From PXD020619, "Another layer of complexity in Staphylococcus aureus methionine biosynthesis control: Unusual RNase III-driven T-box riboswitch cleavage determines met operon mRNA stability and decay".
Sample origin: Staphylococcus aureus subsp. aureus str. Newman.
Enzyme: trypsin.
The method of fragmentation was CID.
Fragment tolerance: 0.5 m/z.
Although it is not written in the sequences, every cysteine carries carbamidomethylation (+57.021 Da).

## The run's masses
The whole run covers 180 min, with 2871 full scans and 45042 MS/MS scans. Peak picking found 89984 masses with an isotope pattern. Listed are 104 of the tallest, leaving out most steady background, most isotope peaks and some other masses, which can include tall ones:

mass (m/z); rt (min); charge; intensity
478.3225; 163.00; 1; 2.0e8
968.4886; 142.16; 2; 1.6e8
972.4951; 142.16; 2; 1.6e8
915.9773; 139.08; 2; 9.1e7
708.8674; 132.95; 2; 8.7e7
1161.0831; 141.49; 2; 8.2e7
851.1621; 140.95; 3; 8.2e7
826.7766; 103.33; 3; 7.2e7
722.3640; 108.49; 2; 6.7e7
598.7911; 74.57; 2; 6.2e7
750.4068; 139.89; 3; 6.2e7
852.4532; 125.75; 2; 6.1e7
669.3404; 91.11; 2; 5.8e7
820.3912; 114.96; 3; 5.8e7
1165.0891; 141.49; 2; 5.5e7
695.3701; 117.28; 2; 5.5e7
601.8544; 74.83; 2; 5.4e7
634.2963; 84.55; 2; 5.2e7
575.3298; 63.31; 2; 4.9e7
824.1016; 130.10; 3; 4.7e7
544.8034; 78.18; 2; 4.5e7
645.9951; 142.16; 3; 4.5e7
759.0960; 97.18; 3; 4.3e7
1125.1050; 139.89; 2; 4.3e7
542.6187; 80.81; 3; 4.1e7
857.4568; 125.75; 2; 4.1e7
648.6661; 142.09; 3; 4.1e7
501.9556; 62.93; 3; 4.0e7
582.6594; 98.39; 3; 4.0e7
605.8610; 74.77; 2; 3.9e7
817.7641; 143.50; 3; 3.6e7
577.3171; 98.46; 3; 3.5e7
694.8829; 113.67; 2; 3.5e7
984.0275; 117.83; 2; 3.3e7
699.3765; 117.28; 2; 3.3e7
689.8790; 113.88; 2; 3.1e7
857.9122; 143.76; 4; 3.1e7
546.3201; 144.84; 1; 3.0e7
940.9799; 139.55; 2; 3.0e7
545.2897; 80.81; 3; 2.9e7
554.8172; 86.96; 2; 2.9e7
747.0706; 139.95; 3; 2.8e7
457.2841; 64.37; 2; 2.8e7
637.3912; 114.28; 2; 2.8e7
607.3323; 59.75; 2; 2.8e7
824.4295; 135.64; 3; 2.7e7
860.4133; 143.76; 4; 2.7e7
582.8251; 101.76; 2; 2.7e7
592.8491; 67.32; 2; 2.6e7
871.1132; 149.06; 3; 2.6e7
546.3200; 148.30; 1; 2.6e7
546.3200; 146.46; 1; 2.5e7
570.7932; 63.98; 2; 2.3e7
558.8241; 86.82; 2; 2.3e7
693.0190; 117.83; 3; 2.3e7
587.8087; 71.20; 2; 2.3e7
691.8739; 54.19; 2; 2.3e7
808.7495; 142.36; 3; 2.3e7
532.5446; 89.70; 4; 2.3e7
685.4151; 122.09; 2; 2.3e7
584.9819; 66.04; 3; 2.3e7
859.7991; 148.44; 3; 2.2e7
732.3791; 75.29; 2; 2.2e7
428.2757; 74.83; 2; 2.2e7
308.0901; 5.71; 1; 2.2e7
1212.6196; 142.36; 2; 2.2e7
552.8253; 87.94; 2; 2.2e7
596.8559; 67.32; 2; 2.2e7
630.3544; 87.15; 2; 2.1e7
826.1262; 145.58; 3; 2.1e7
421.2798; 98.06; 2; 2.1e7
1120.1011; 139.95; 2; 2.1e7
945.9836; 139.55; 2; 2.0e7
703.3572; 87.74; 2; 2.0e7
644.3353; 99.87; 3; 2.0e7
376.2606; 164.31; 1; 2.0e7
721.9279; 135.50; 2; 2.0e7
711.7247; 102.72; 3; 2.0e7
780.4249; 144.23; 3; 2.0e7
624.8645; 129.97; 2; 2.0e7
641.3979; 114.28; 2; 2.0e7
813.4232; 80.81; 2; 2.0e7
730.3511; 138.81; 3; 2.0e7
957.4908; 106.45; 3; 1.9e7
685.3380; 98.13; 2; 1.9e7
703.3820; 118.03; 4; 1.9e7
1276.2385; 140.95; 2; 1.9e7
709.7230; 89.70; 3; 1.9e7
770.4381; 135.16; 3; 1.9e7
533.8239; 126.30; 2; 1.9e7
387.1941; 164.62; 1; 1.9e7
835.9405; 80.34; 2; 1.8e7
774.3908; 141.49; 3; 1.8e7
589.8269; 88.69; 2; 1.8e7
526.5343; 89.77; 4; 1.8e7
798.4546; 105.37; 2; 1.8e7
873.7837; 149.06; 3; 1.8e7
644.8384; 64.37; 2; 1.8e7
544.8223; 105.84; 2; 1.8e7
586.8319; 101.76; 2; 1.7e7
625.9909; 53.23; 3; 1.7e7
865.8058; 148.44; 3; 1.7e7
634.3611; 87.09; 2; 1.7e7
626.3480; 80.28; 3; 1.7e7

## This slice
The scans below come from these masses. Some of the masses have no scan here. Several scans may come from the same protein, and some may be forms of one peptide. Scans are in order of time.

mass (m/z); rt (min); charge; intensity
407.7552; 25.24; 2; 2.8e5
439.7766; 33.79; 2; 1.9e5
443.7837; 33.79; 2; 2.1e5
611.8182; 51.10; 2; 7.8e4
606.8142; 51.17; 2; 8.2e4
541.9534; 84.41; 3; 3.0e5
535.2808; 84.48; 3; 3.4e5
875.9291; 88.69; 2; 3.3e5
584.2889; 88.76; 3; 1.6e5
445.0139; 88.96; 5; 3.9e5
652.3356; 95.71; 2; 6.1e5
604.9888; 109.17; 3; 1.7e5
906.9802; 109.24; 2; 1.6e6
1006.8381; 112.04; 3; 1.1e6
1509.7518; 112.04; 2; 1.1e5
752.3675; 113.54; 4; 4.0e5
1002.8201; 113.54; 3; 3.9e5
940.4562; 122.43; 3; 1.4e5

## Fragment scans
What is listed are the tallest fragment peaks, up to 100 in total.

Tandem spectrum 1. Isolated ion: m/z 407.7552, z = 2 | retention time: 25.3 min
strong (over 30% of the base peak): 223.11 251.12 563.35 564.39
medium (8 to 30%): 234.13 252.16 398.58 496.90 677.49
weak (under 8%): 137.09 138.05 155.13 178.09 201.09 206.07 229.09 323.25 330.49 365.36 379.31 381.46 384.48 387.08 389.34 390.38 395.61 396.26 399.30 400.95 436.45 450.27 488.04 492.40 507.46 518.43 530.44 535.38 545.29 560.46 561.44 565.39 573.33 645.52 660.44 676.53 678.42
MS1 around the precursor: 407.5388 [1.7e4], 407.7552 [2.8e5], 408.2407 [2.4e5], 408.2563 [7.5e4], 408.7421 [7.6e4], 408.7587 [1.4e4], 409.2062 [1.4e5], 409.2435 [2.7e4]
Rank 1: HIGAALPK(+8.01) (confident)
Protein: Hit-family protein involved in cell-cycle regulation (NWMN_1729, A0A0H3K8Y9)
Matched peaks:
m/z 137.09: y1-H2O
m/z 223.11: a2
m/z 234.13: y2-H2O or b2-NH3
m/z 251.12: b2
m/z 252.16: y2
m/z 379.31: b4
m/z 398.58: prec-H2O^2+
m/z 450.27: b5
m/z 535.38: a6
m/z 545.29: b6-H2O
m/z 563.35: b6
m/z 564.39: y6
m/z 565.39: y6 isotope
m/z 677.49: y7
m/z 678.42: y7 isotope

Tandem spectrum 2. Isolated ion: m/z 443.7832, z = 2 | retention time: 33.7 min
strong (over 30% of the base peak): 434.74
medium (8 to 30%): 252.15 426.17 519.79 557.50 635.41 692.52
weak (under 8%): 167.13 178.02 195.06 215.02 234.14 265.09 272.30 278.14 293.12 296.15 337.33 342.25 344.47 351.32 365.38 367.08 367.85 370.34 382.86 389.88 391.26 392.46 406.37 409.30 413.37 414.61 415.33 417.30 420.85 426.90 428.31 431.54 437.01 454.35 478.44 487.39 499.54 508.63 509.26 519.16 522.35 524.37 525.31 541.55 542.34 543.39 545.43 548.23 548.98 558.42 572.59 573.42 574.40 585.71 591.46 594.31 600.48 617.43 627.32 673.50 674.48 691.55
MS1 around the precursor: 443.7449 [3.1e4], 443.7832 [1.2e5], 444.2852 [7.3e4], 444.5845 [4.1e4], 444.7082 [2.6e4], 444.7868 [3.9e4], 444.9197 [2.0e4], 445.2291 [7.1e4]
Rank 1: GHTLLIPK(+8.01) (confident)
Protein: Hit-family protein involved in cell-cycle regulation (NWMN_1729, A0A0H3K8Y9)
Matched peaks:
m/z 195.06: b2
m/z 234.14: y2-H2O
m/z 252.15: y2
m/z 434.74: prec-H2O^2+
m/z 522.35: b5
m/z 573.42: y5-H2O
m/z 591.46: y5
m/z 617.43: b6-H2O
m/z 635.41: b6
m/z 674.48: y6-H2O
m/z 692.52: y6

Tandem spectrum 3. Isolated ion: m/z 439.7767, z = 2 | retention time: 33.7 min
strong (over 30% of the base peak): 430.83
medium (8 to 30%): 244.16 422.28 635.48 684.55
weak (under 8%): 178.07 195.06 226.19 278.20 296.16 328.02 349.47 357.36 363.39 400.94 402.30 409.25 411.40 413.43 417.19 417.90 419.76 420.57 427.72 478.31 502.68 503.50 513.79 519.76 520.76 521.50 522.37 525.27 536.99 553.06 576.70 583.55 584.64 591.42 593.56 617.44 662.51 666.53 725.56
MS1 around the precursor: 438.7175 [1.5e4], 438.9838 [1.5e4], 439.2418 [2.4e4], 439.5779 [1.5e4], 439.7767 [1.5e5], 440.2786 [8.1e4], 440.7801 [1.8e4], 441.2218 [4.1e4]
Against scan 2, the neutral mass is about 8.01 Da lighter. The peaks in common include scan 2's b2, b5 and b6. Shifted by that mass: scan 2's y2 to 244.16, y5 to 583.55, y6 to 684.55.
Rank 1: GHTLLIPK (confident)
Protein: Hit-family protein involved in cell-cycle regulation (NWMN_1729, A0A0H3K8Y9)
Matched peaks:
m/z 195.06: b2
m/z 226.19: y2-H2O
m/z 244.16: y2
m/z 296.16: b3
m/z 357.36: y3
m/z 430.83: prec-H2O^2+
m/z 522.37: b5
m/z 583.55: y5
m/z 584.64: y5 isotope
m/z 617.44: b6-H2O
m/z 635.48: b6
m/z 684.55: y6

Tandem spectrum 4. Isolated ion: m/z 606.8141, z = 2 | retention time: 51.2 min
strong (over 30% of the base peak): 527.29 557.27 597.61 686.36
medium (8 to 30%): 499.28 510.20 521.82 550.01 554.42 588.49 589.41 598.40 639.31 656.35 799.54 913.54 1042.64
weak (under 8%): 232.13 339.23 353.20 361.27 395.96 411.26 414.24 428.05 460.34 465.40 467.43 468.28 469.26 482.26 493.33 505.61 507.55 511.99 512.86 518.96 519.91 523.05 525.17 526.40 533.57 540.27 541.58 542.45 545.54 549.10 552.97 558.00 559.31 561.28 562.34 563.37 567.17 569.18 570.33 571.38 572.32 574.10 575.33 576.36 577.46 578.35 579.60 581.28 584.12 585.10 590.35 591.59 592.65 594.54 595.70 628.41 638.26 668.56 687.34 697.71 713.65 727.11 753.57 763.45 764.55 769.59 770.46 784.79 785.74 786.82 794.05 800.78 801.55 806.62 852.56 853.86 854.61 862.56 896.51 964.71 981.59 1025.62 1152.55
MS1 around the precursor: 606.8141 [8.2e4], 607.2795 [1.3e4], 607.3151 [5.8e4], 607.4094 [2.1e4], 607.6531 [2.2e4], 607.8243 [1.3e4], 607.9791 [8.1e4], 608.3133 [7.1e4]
Rank 1: AVENLEPVEGR (confident)
Protein: UDP-N-acetylmuramoyl-L-alanyl-D-glutamate--L-lysine ligase (murE, P65479)
Matched peaks:
m/z 232.13: y2
m/z 361.27: y3
m/z 414.24: b4
m/z 460.34: y4
m/z 499.28: a5
m/z 510.20: b5-NH3
m/z 521.82: y9^2+
m/z 527.29: b5
m/z 557.27: y5
m/z 597.61: prec-H2O^2+
m/z 638.26: b6-H2O
m/z 639.31: b6-NH3
m/z 656.35: b6
m/z 686.36: y6
m/z 687.34: y6 isotope
m/z 799.54: y7
m/z 852.56: b8
m/z 896.51: y8-NH3
m/z 913.54: y8
m/z 981.59: b9
m/z 1042.64: y9

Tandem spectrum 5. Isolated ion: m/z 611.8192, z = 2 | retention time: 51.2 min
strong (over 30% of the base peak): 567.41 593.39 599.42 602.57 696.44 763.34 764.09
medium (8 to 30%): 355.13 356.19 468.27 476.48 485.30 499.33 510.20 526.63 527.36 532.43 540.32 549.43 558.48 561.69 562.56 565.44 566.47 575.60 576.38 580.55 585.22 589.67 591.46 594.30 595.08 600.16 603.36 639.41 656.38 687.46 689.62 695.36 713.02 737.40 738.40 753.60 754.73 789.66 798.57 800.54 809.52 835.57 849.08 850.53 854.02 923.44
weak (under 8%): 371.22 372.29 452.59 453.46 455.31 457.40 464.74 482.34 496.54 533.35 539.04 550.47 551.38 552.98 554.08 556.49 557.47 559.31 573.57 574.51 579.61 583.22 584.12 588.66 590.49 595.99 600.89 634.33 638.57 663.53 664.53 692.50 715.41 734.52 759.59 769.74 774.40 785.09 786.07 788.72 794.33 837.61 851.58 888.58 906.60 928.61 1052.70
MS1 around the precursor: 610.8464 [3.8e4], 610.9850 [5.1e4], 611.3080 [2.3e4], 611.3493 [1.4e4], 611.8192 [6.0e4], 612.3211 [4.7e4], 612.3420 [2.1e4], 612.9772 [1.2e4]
Compared with scan 4, the neutral mass is about 10.01 Da heavier. Recurring here: scan 4's b5 and b6. Shifted by that mass: scan 4's y3 to 371.22, y5 to 567.41, y6 to 696.44, y7 to 809.52, y8 to 923.44.
Rank 1: AVENLEPVEGR(+10.01) (confident)
Protein: UDP-N-acetylmuramoyl-L-alanyl-D-glutamate--L-lysine ligase (murE, P65479)
Matched peaks:
m/z 371.22: y3
m/z 527.36: b5
m/z 567.41: y5
m/z 602.57: prec-H2O^2+
m/z 639.41: b6-NH3
m/z 656.38: b6
m/z 696.44: y6
m/z 753.60: b7
m/z 809.52: y7
m/z 906.60: y8-NH3
m/z 923.44: y8

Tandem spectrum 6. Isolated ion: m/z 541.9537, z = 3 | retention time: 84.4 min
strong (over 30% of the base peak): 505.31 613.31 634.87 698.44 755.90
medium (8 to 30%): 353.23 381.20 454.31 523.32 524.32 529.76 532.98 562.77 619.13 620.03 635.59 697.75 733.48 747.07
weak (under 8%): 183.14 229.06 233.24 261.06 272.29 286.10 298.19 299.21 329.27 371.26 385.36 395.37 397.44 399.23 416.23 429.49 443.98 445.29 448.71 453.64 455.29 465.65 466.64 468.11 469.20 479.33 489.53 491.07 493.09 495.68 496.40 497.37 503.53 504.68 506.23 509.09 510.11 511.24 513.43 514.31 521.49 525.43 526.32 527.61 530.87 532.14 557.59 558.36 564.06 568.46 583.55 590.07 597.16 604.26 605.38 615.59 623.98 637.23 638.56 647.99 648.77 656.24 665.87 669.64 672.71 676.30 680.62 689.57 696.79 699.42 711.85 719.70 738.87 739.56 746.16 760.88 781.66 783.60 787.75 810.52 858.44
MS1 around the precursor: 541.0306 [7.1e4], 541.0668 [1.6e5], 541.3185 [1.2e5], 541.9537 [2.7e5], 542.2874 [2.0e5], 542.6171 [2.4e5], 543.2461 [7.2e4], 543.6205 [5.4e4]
Rank 1: IDGITDLR(+10.01)DETSLR(+10.01) (confident)
Protein: DNA gyrase subunit A (gyrA, P20831)
Matched peaks:
m/z 229.06: b2
m/z 286.10: b3
m/z 298.19: y2
m/z 381.20: b4-H2O
m/z 399.23: b4
m/z 505.31: y8^2+ or b9^2+
m/z 562.77: y9^2+
m/z 613.31: y10^2+
m/z 698.44: y12^2+
m/z 747.07: y13-H2O^2+
m/z 755.90: y13^2+

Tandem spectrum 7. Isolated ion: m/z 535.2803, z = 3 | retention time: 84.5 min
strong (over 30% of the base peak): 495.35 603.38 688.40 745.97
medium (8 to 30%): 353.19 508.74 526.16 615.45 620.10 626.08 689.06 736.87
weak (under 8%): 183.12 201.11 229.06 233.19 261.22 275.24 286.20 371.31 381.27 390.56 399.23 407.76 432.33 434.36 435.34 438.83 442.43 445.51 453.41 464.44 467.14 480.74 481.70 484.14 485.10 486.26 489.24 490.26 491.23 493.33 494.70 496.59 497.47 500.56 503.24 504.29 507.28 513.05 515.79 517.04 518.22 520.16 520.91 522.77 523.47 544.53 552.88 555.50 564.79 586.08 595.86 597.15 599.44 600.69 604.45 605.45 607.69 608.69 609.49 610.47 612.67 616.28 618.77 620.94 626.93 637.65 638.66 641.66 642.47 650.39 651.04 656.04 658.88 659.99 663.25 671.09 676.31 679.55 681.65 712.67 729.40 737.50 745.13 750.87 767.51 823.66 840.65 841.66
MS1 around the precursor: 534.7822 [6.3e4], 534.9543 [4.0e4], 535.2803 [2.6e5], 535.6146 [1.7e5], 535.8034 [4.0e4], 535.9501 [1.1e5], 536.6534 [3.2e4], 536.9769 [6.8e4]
Relative to scan 6, the neutral mass is about 20.02 Da lighter. The peaks in common include that scan's b2, b3 and b4. Shifted by that mass, divided by the ion's charge: scan 6's y10^2+ to 603.38, y12^2+ to 688.40, y13^2+ to 745.97.
Rank 1: IDGITDLRDETSLR (confident)
Protein: DNA gyrase subunit A (gyrA, P20831)
Matched peaks:
m/z 201.11: a2
m/z 229.06: b2
m/z 286.20: b3
m/z 399.23: b4
m/z 495.35: y8^2+
m/z 603.38: y10^2+
m/z 615.45: b11^2+ or b6
m/z 688.40: y12^2+
m/z 736.87: y13-H2O^2+
m/z 745.97: y13^2+

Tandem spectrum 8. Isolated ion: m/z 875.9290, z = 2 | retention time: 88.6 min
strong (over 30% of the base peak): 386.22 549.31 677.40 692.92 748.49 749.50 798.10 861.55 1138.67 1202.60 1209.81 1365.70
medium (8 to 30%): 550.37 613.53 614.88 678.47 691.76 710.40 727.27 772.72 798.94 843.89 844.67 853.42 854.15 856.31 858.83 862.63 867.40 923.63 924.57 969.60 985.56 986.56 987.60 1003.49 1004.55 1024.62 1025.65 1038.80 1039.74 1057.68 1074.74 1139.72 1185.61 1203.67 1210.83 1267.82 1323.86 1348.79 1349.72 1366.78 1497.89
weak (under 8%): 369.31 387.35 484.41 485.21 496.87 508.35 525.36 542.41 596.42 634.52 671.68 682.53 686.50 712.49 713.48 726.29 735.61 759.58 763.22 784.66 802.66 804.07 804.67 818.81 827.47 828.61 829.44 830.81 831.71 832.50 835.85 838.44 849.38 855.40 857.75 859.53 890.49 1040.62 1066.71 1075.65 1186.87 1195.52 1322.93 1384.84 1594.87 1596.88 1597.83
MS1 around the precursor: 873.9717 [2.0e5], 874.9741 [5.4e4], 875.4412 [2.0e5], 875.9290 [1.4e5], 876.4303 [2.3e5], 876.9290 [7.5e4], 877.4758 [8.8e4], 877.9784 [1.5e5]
Rank 1: ANDQLANYIAQYPNR (confident)
Protein: Amidohydrolase family protein (NWMN_2479, A0A0H3KJ04)
Matched peaks:
m/z 369.31: y3-NH3
m/z 386.22: y3
m/z 387.35: y3 isotope
m/z 525.36: b5-NH3
m/z 542.41: b5
m/z 549.31: y4
m/z 550.37: y4 isotope
m/z 596.42: b6-NH3
m/z 677.40: y5
m/z 678.47: y5 isotope
m/z 710.40: b7-NH3
m/z 727.27: b7
m/z 748.49: y6
m/z 749.50: y6 isotope
m/z 861.55: y7
m/z 862.63: y7 isotope
m/z 890.49: b8
m/z 985.56: b9-H2O
m/z 986.56: b9-NH3
m/z 987.60: b9-NH3 isotope
m/z 1003.49: b9
m/z 1004.55: b9 isotope
m/z 1024.62: y8
m/z 1025.65: y8 isotope
m/z 1074.74: b10
m/z 1075.65: b10 isotope
m/z 1138.67: y9
m/z 1139.72: y9 isotope
m/z 1185.61: b11-NH3
m/z 1202.60: b11
m/z 1203.67: b11 isotope
m/z 1209.81: y10
m/z 1210.83: y10 isotope
m/z 1348.79: b12-NH3
m/z 1349.72: b12-NH3 isotope
m/z 1365.70: b12
m/z 1366.78: b12 isotope

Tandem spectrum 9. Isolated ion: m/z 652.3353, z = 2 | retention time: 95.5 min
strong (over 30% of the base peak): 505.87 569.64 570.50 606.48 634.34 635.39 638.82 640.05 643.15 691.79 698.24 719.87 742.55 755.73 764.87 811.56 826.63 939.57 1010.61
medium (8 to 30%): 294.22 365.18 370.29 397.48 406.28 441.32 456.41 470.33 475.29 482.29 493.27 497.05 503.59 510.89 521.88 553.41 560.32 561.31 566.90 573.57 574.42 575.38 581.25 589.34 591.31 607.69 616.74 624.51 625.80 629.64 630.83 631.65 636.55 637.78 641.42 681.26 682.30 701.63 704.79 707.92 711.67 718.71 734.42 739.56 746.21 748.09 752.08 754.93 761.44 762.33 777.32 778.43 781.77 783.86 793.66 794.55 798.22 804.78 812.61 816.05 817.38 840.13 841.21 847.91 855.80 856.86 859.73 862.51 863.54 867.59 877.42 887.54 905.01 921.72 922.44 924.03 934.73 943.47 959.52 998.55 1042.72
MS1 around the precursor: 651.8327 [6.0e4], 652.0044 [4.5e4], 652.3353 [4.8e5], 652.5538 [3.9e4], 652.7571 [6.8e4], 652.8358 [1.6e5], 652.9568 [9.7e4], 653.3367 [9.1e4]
Rank 1: QQIAEQIQAQF (confident)
Protein: Hit-family protein involved in cell-cycle regulation (NWMN_1729, A0A0H3K8Y9)
Matched peaks:
m/z 294.22: y2
m/z 365.18: y3
m/z 370.29: b3
m/z 441.32: b4
m/z 475.29: y4-H2O
m/z 493.27: y4
m/z 570.50: b5
m/z 589.34: y5-NH3
m/z 606.48: y5
m/z 643.15: prec-H2O^2+
m/z 734.42: y6
m/z 811.56: b7
m/z 812.61: b7 isotope
m/z 863.54: y7
m/z 939.57: b8
m/z 1010.61: b9

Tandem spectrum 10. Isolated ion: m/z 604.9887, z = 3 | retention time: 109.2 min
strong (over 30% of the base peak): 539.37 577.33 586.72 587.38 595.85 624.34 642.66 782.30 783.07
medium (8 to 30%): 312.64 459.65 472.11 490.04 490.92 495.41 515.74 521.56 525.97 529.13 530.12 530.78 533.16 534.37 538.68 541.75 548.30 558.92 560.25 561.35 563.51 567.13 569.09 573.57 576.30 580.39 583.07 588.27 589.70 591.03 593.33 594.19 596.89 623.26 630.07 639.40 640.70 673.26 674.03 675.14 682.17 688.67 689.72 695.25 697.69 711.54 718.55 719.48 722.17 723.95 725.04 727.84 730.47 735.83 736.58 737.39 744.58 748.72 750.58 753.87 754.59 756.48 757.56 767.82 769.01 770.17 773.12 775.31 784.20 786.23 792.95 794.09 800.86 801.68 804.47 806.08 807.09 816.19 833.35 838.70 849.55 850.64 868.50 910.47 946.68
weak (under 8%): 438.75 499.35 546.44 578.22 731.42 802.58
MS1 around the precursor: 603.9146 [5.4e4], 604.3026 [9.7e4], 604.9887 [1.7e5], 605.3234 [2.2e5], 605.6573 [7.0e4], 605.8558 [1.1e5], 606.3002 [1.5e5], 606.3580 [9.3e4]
Rank 1: FVGFATLPINEPEAAAR(+10.01) (confident)
Protein: Amidohydrolase family protein (NWMN_2479, A0A0H3KJ04)
Matched peaks:
m/z 539.37: y10^2+
m/z 623.26: b6
m/z 624.34: y6
m/z 833.35: b8 or y16^2+
m/z 946.68: b9

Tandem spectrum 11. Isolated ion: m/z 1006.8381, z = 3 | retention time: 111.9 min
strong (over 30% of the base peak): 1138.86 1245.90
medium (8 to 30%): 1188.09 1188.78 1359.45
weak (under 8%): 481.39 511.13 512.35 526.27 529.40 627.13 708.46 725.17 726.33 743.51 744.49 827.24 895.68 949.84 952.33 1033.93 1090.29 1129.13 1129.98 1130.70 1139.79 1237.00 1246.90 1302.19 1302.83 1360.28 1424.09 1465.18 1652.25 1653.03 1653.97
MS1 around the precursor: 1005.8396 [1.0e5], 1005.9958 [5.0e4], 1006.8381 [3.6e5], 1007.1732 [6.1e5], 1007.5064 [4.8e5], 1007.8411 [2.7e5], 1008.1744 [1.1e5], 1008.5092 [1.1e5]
Rank 1: TAENLDVPIYLHPAPVNSDIYQSYYK(+8.01) (fairly confident)
Protein: Amidohydrolase family protein (NWMN_2479, A0A0H3KJ04)
Matched peaks:
m/z 726.33: b7-NH3
m/z 743.51: b7
m/z 744.49: b7 isotope
m/z 895.68: y15^2+
m/z 1033.93: y17^2+
m/z 1090.29: y18^2+
m/z 1138.86: y19^2+
m/z 1188.09: y20^2+
m/z 1245.90: y21^2+
m/z 1302.19: y22^2+
m/z 1359.45: y23^2+
m/z 1653.03: y14
m/z 1653.97: y14 isotope

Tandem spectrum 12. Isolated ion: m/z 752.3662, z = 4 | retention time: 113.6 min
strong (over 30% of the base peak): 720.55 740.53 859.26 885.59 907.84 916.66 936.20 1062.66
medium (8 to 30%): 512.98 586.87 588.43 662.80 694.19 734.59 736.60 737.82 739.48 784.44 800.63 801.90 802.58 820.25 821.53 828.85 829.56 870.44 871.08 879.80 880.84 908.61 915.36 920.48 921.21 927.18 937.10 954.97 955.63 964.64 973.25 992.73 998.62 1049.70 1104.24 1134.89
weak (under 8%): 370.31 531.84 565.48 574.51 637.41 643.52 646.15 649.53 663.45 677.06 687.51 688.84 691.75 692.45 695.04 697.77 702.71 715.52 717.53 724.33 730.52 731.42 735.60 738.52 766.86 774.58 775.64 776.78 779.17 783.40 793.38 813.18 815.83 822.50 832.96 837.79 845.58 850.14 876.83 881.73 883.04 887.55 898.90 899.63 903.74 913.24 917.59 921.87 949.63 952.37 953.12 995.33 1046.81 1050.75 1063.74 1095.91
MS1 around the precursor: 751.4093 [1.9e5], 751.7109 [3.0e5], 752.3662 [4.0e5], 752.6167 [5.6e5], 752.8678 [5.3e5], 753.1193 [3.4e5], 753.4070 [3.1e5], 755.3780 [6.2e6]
Rank 1: DINKDTIDFIDNYDGNEREPSVLPAR (confident)
Protein: DNA gyrase subunit A (gyrA, P20831)
Matched peaks:
m/z 512.98: y9^2+
m/z 588.43: b10^2+
m/z 720.55: y13^2+
m/z 736.60: y19^3+
m/z 739.48: y7
m/z 784.44: b13^2+
m/z 800.63: b7
m/z 801.90: y14^2+
m/z 859.26: y15^2+
m/z 870.44: b15^2+
m/z 915.36: b8
m/z 916.66: y16^2+
m/z 973.25: y17^2+
m/z 1062.66: b9
m/z 1063.74: b9 isotope
m/z 1104.24: y19^2+
m/z 1134.89: b19^2+

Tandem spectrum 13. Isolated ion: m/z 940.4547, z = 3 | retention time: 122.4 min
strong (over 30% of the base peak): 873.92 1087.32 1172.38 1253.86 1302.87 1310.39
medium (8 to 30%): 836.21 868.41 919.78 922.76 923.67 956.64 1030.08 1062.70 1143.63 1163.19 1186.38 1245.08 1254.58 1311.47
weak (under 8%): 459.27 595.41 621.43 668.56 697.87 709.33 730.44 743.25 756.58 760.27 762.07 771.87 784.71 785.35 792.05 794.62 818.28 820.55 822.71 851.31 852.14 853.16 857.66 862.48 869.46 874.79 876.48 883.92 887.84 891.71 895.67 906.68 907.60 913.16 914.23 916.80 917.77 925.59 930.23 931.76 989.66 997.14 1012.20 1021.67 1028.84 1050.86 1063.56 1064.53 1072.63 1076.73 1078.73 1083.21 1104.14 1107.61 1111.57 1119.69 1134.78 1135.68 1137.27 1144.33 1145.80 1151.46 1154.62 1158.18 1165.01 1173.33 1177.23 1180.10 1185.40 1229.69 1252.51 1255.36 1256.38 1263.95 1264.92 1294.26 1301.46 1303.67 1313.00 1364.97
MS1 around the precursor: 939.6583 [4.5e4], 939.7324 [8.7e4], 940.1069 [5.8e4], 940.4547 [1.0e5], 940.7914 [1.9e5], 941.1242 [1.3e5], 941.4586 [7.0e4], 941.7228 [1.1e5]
Rank 1: TVLYGLNFSEEDFNKPINDFSGGQK (confident)
Protein: ABC transporter, ATP-binding protein (NWMN_1954, A0A0H3K9N2)
Matched peaks:
m/z 836.21: y22^3+
m/z 873.92: y23^3+
m/z 919.78: b16-NH3^2+
m/z 956.64: y17^2+
m/z 1030.08: y18^2+
m/z 1062.70: y10
m/z 1063.56: y10 isotope
m/z 1087.32: y19^2+
m/z 1143.63: y20^2+
m/z 1163.19: y21-H2O^2+
m/z 1172.38: y21^2+ or b20^2+
m/z 1253.86: y22^2+
m/z 1310.39: y23^2+

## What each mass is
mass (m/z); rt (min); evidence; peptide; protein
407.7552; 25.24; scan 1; HIGAALPK(+8.01); Hit-family protein involved in cell-cycle regulation (A0A0H3K8Y9)
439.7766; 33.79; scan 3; GHTLLIPK; Hit-family protein involved in cell-cycle regulation (A0A0H3K8Y9)
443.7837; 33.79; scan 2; GHTLLIPK(+8.01); Hit-family protein involved in cell-cycle regulation (A0A0H3K8Y9)
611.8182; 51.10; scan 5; AVENLEPVEGR(+10.01); murE
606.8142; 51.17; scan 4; AVENLEPVEGR; murE
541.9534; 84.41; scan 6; IDGITDLR(+10.01)DETSLR(+10.01); gyrA
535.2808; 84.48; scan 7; IDGITDLRDETSLR; gyrA
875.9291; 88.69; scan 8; ANDQLANYIAQYPNR; Amidohydrolase family protein (A0A0H3KJ04)
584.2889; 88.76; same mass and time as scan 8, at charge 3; ANDQLANYIAQYPNR; Amidohydrolase family protein (A0A0H3KJ04)
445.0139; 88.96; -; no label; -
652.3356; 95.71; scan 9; QQIAEQIQAQF; Hit-family protein involved in cell-cycle regulation (A0A0H3K8Y9)
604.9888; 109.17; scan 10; FVGFATLPINEPEAAAR(+10.01); Amidohydrolase family protein (A0A0H3KJ04)
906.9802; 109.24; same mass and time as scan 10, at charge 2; FVGFATLPINEPEAAAR(+10.01); Amidohydrolase family protein (A0A0H3KJ04)
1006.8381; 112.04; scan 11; TAENLDVPIYLHPAPVNSDIYQSYYK(+8.01); Amidohydrolase family protein (A0A0H3KJ04)
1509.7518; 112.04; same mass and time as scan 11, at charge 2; TAENLDVPIYLHPAPVNSDIYQSYYK(+8.01); Amidohydrolase family protein (A0A0H3KJ04)
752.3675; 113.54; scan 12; DINKDTIDFIDNYDGNEREPSVLPAR; gyrA
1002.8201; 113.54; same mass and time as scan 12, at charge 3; DINKDTIDFIDNYDGNEREPSVLPAR; gyrA
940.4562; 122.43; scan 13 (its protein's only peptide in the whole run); TVLYGLNFSEEDFNKPINDFSGGQK; ABC transporter, ATP-binding protein (A0A0H3K9N2) (rests on one peptide)

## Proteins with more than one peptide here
- Scans 1, 2, 3 and 9: 3 peptides of Hit-family protein involved in cell-cycle regulation (NWMN_1729, A0A0H3K8Y9). These scans cover residues 37-44, 60-67 and 130-140 of its 140 residues.
- Scans 6, 7 and 12: 2 peptides of DNA gyrase subunit A (gyrA, P20831). These scans cover residues 138-163 and 286-299 of its 889 residues.
- Scans 8, 10 and 11: 3 peptides of Amidohydrolase family protein (NWMN_2479, A0A0H3KJ04). These scans cover residues 93-124 and 160-185 of its 336 residues.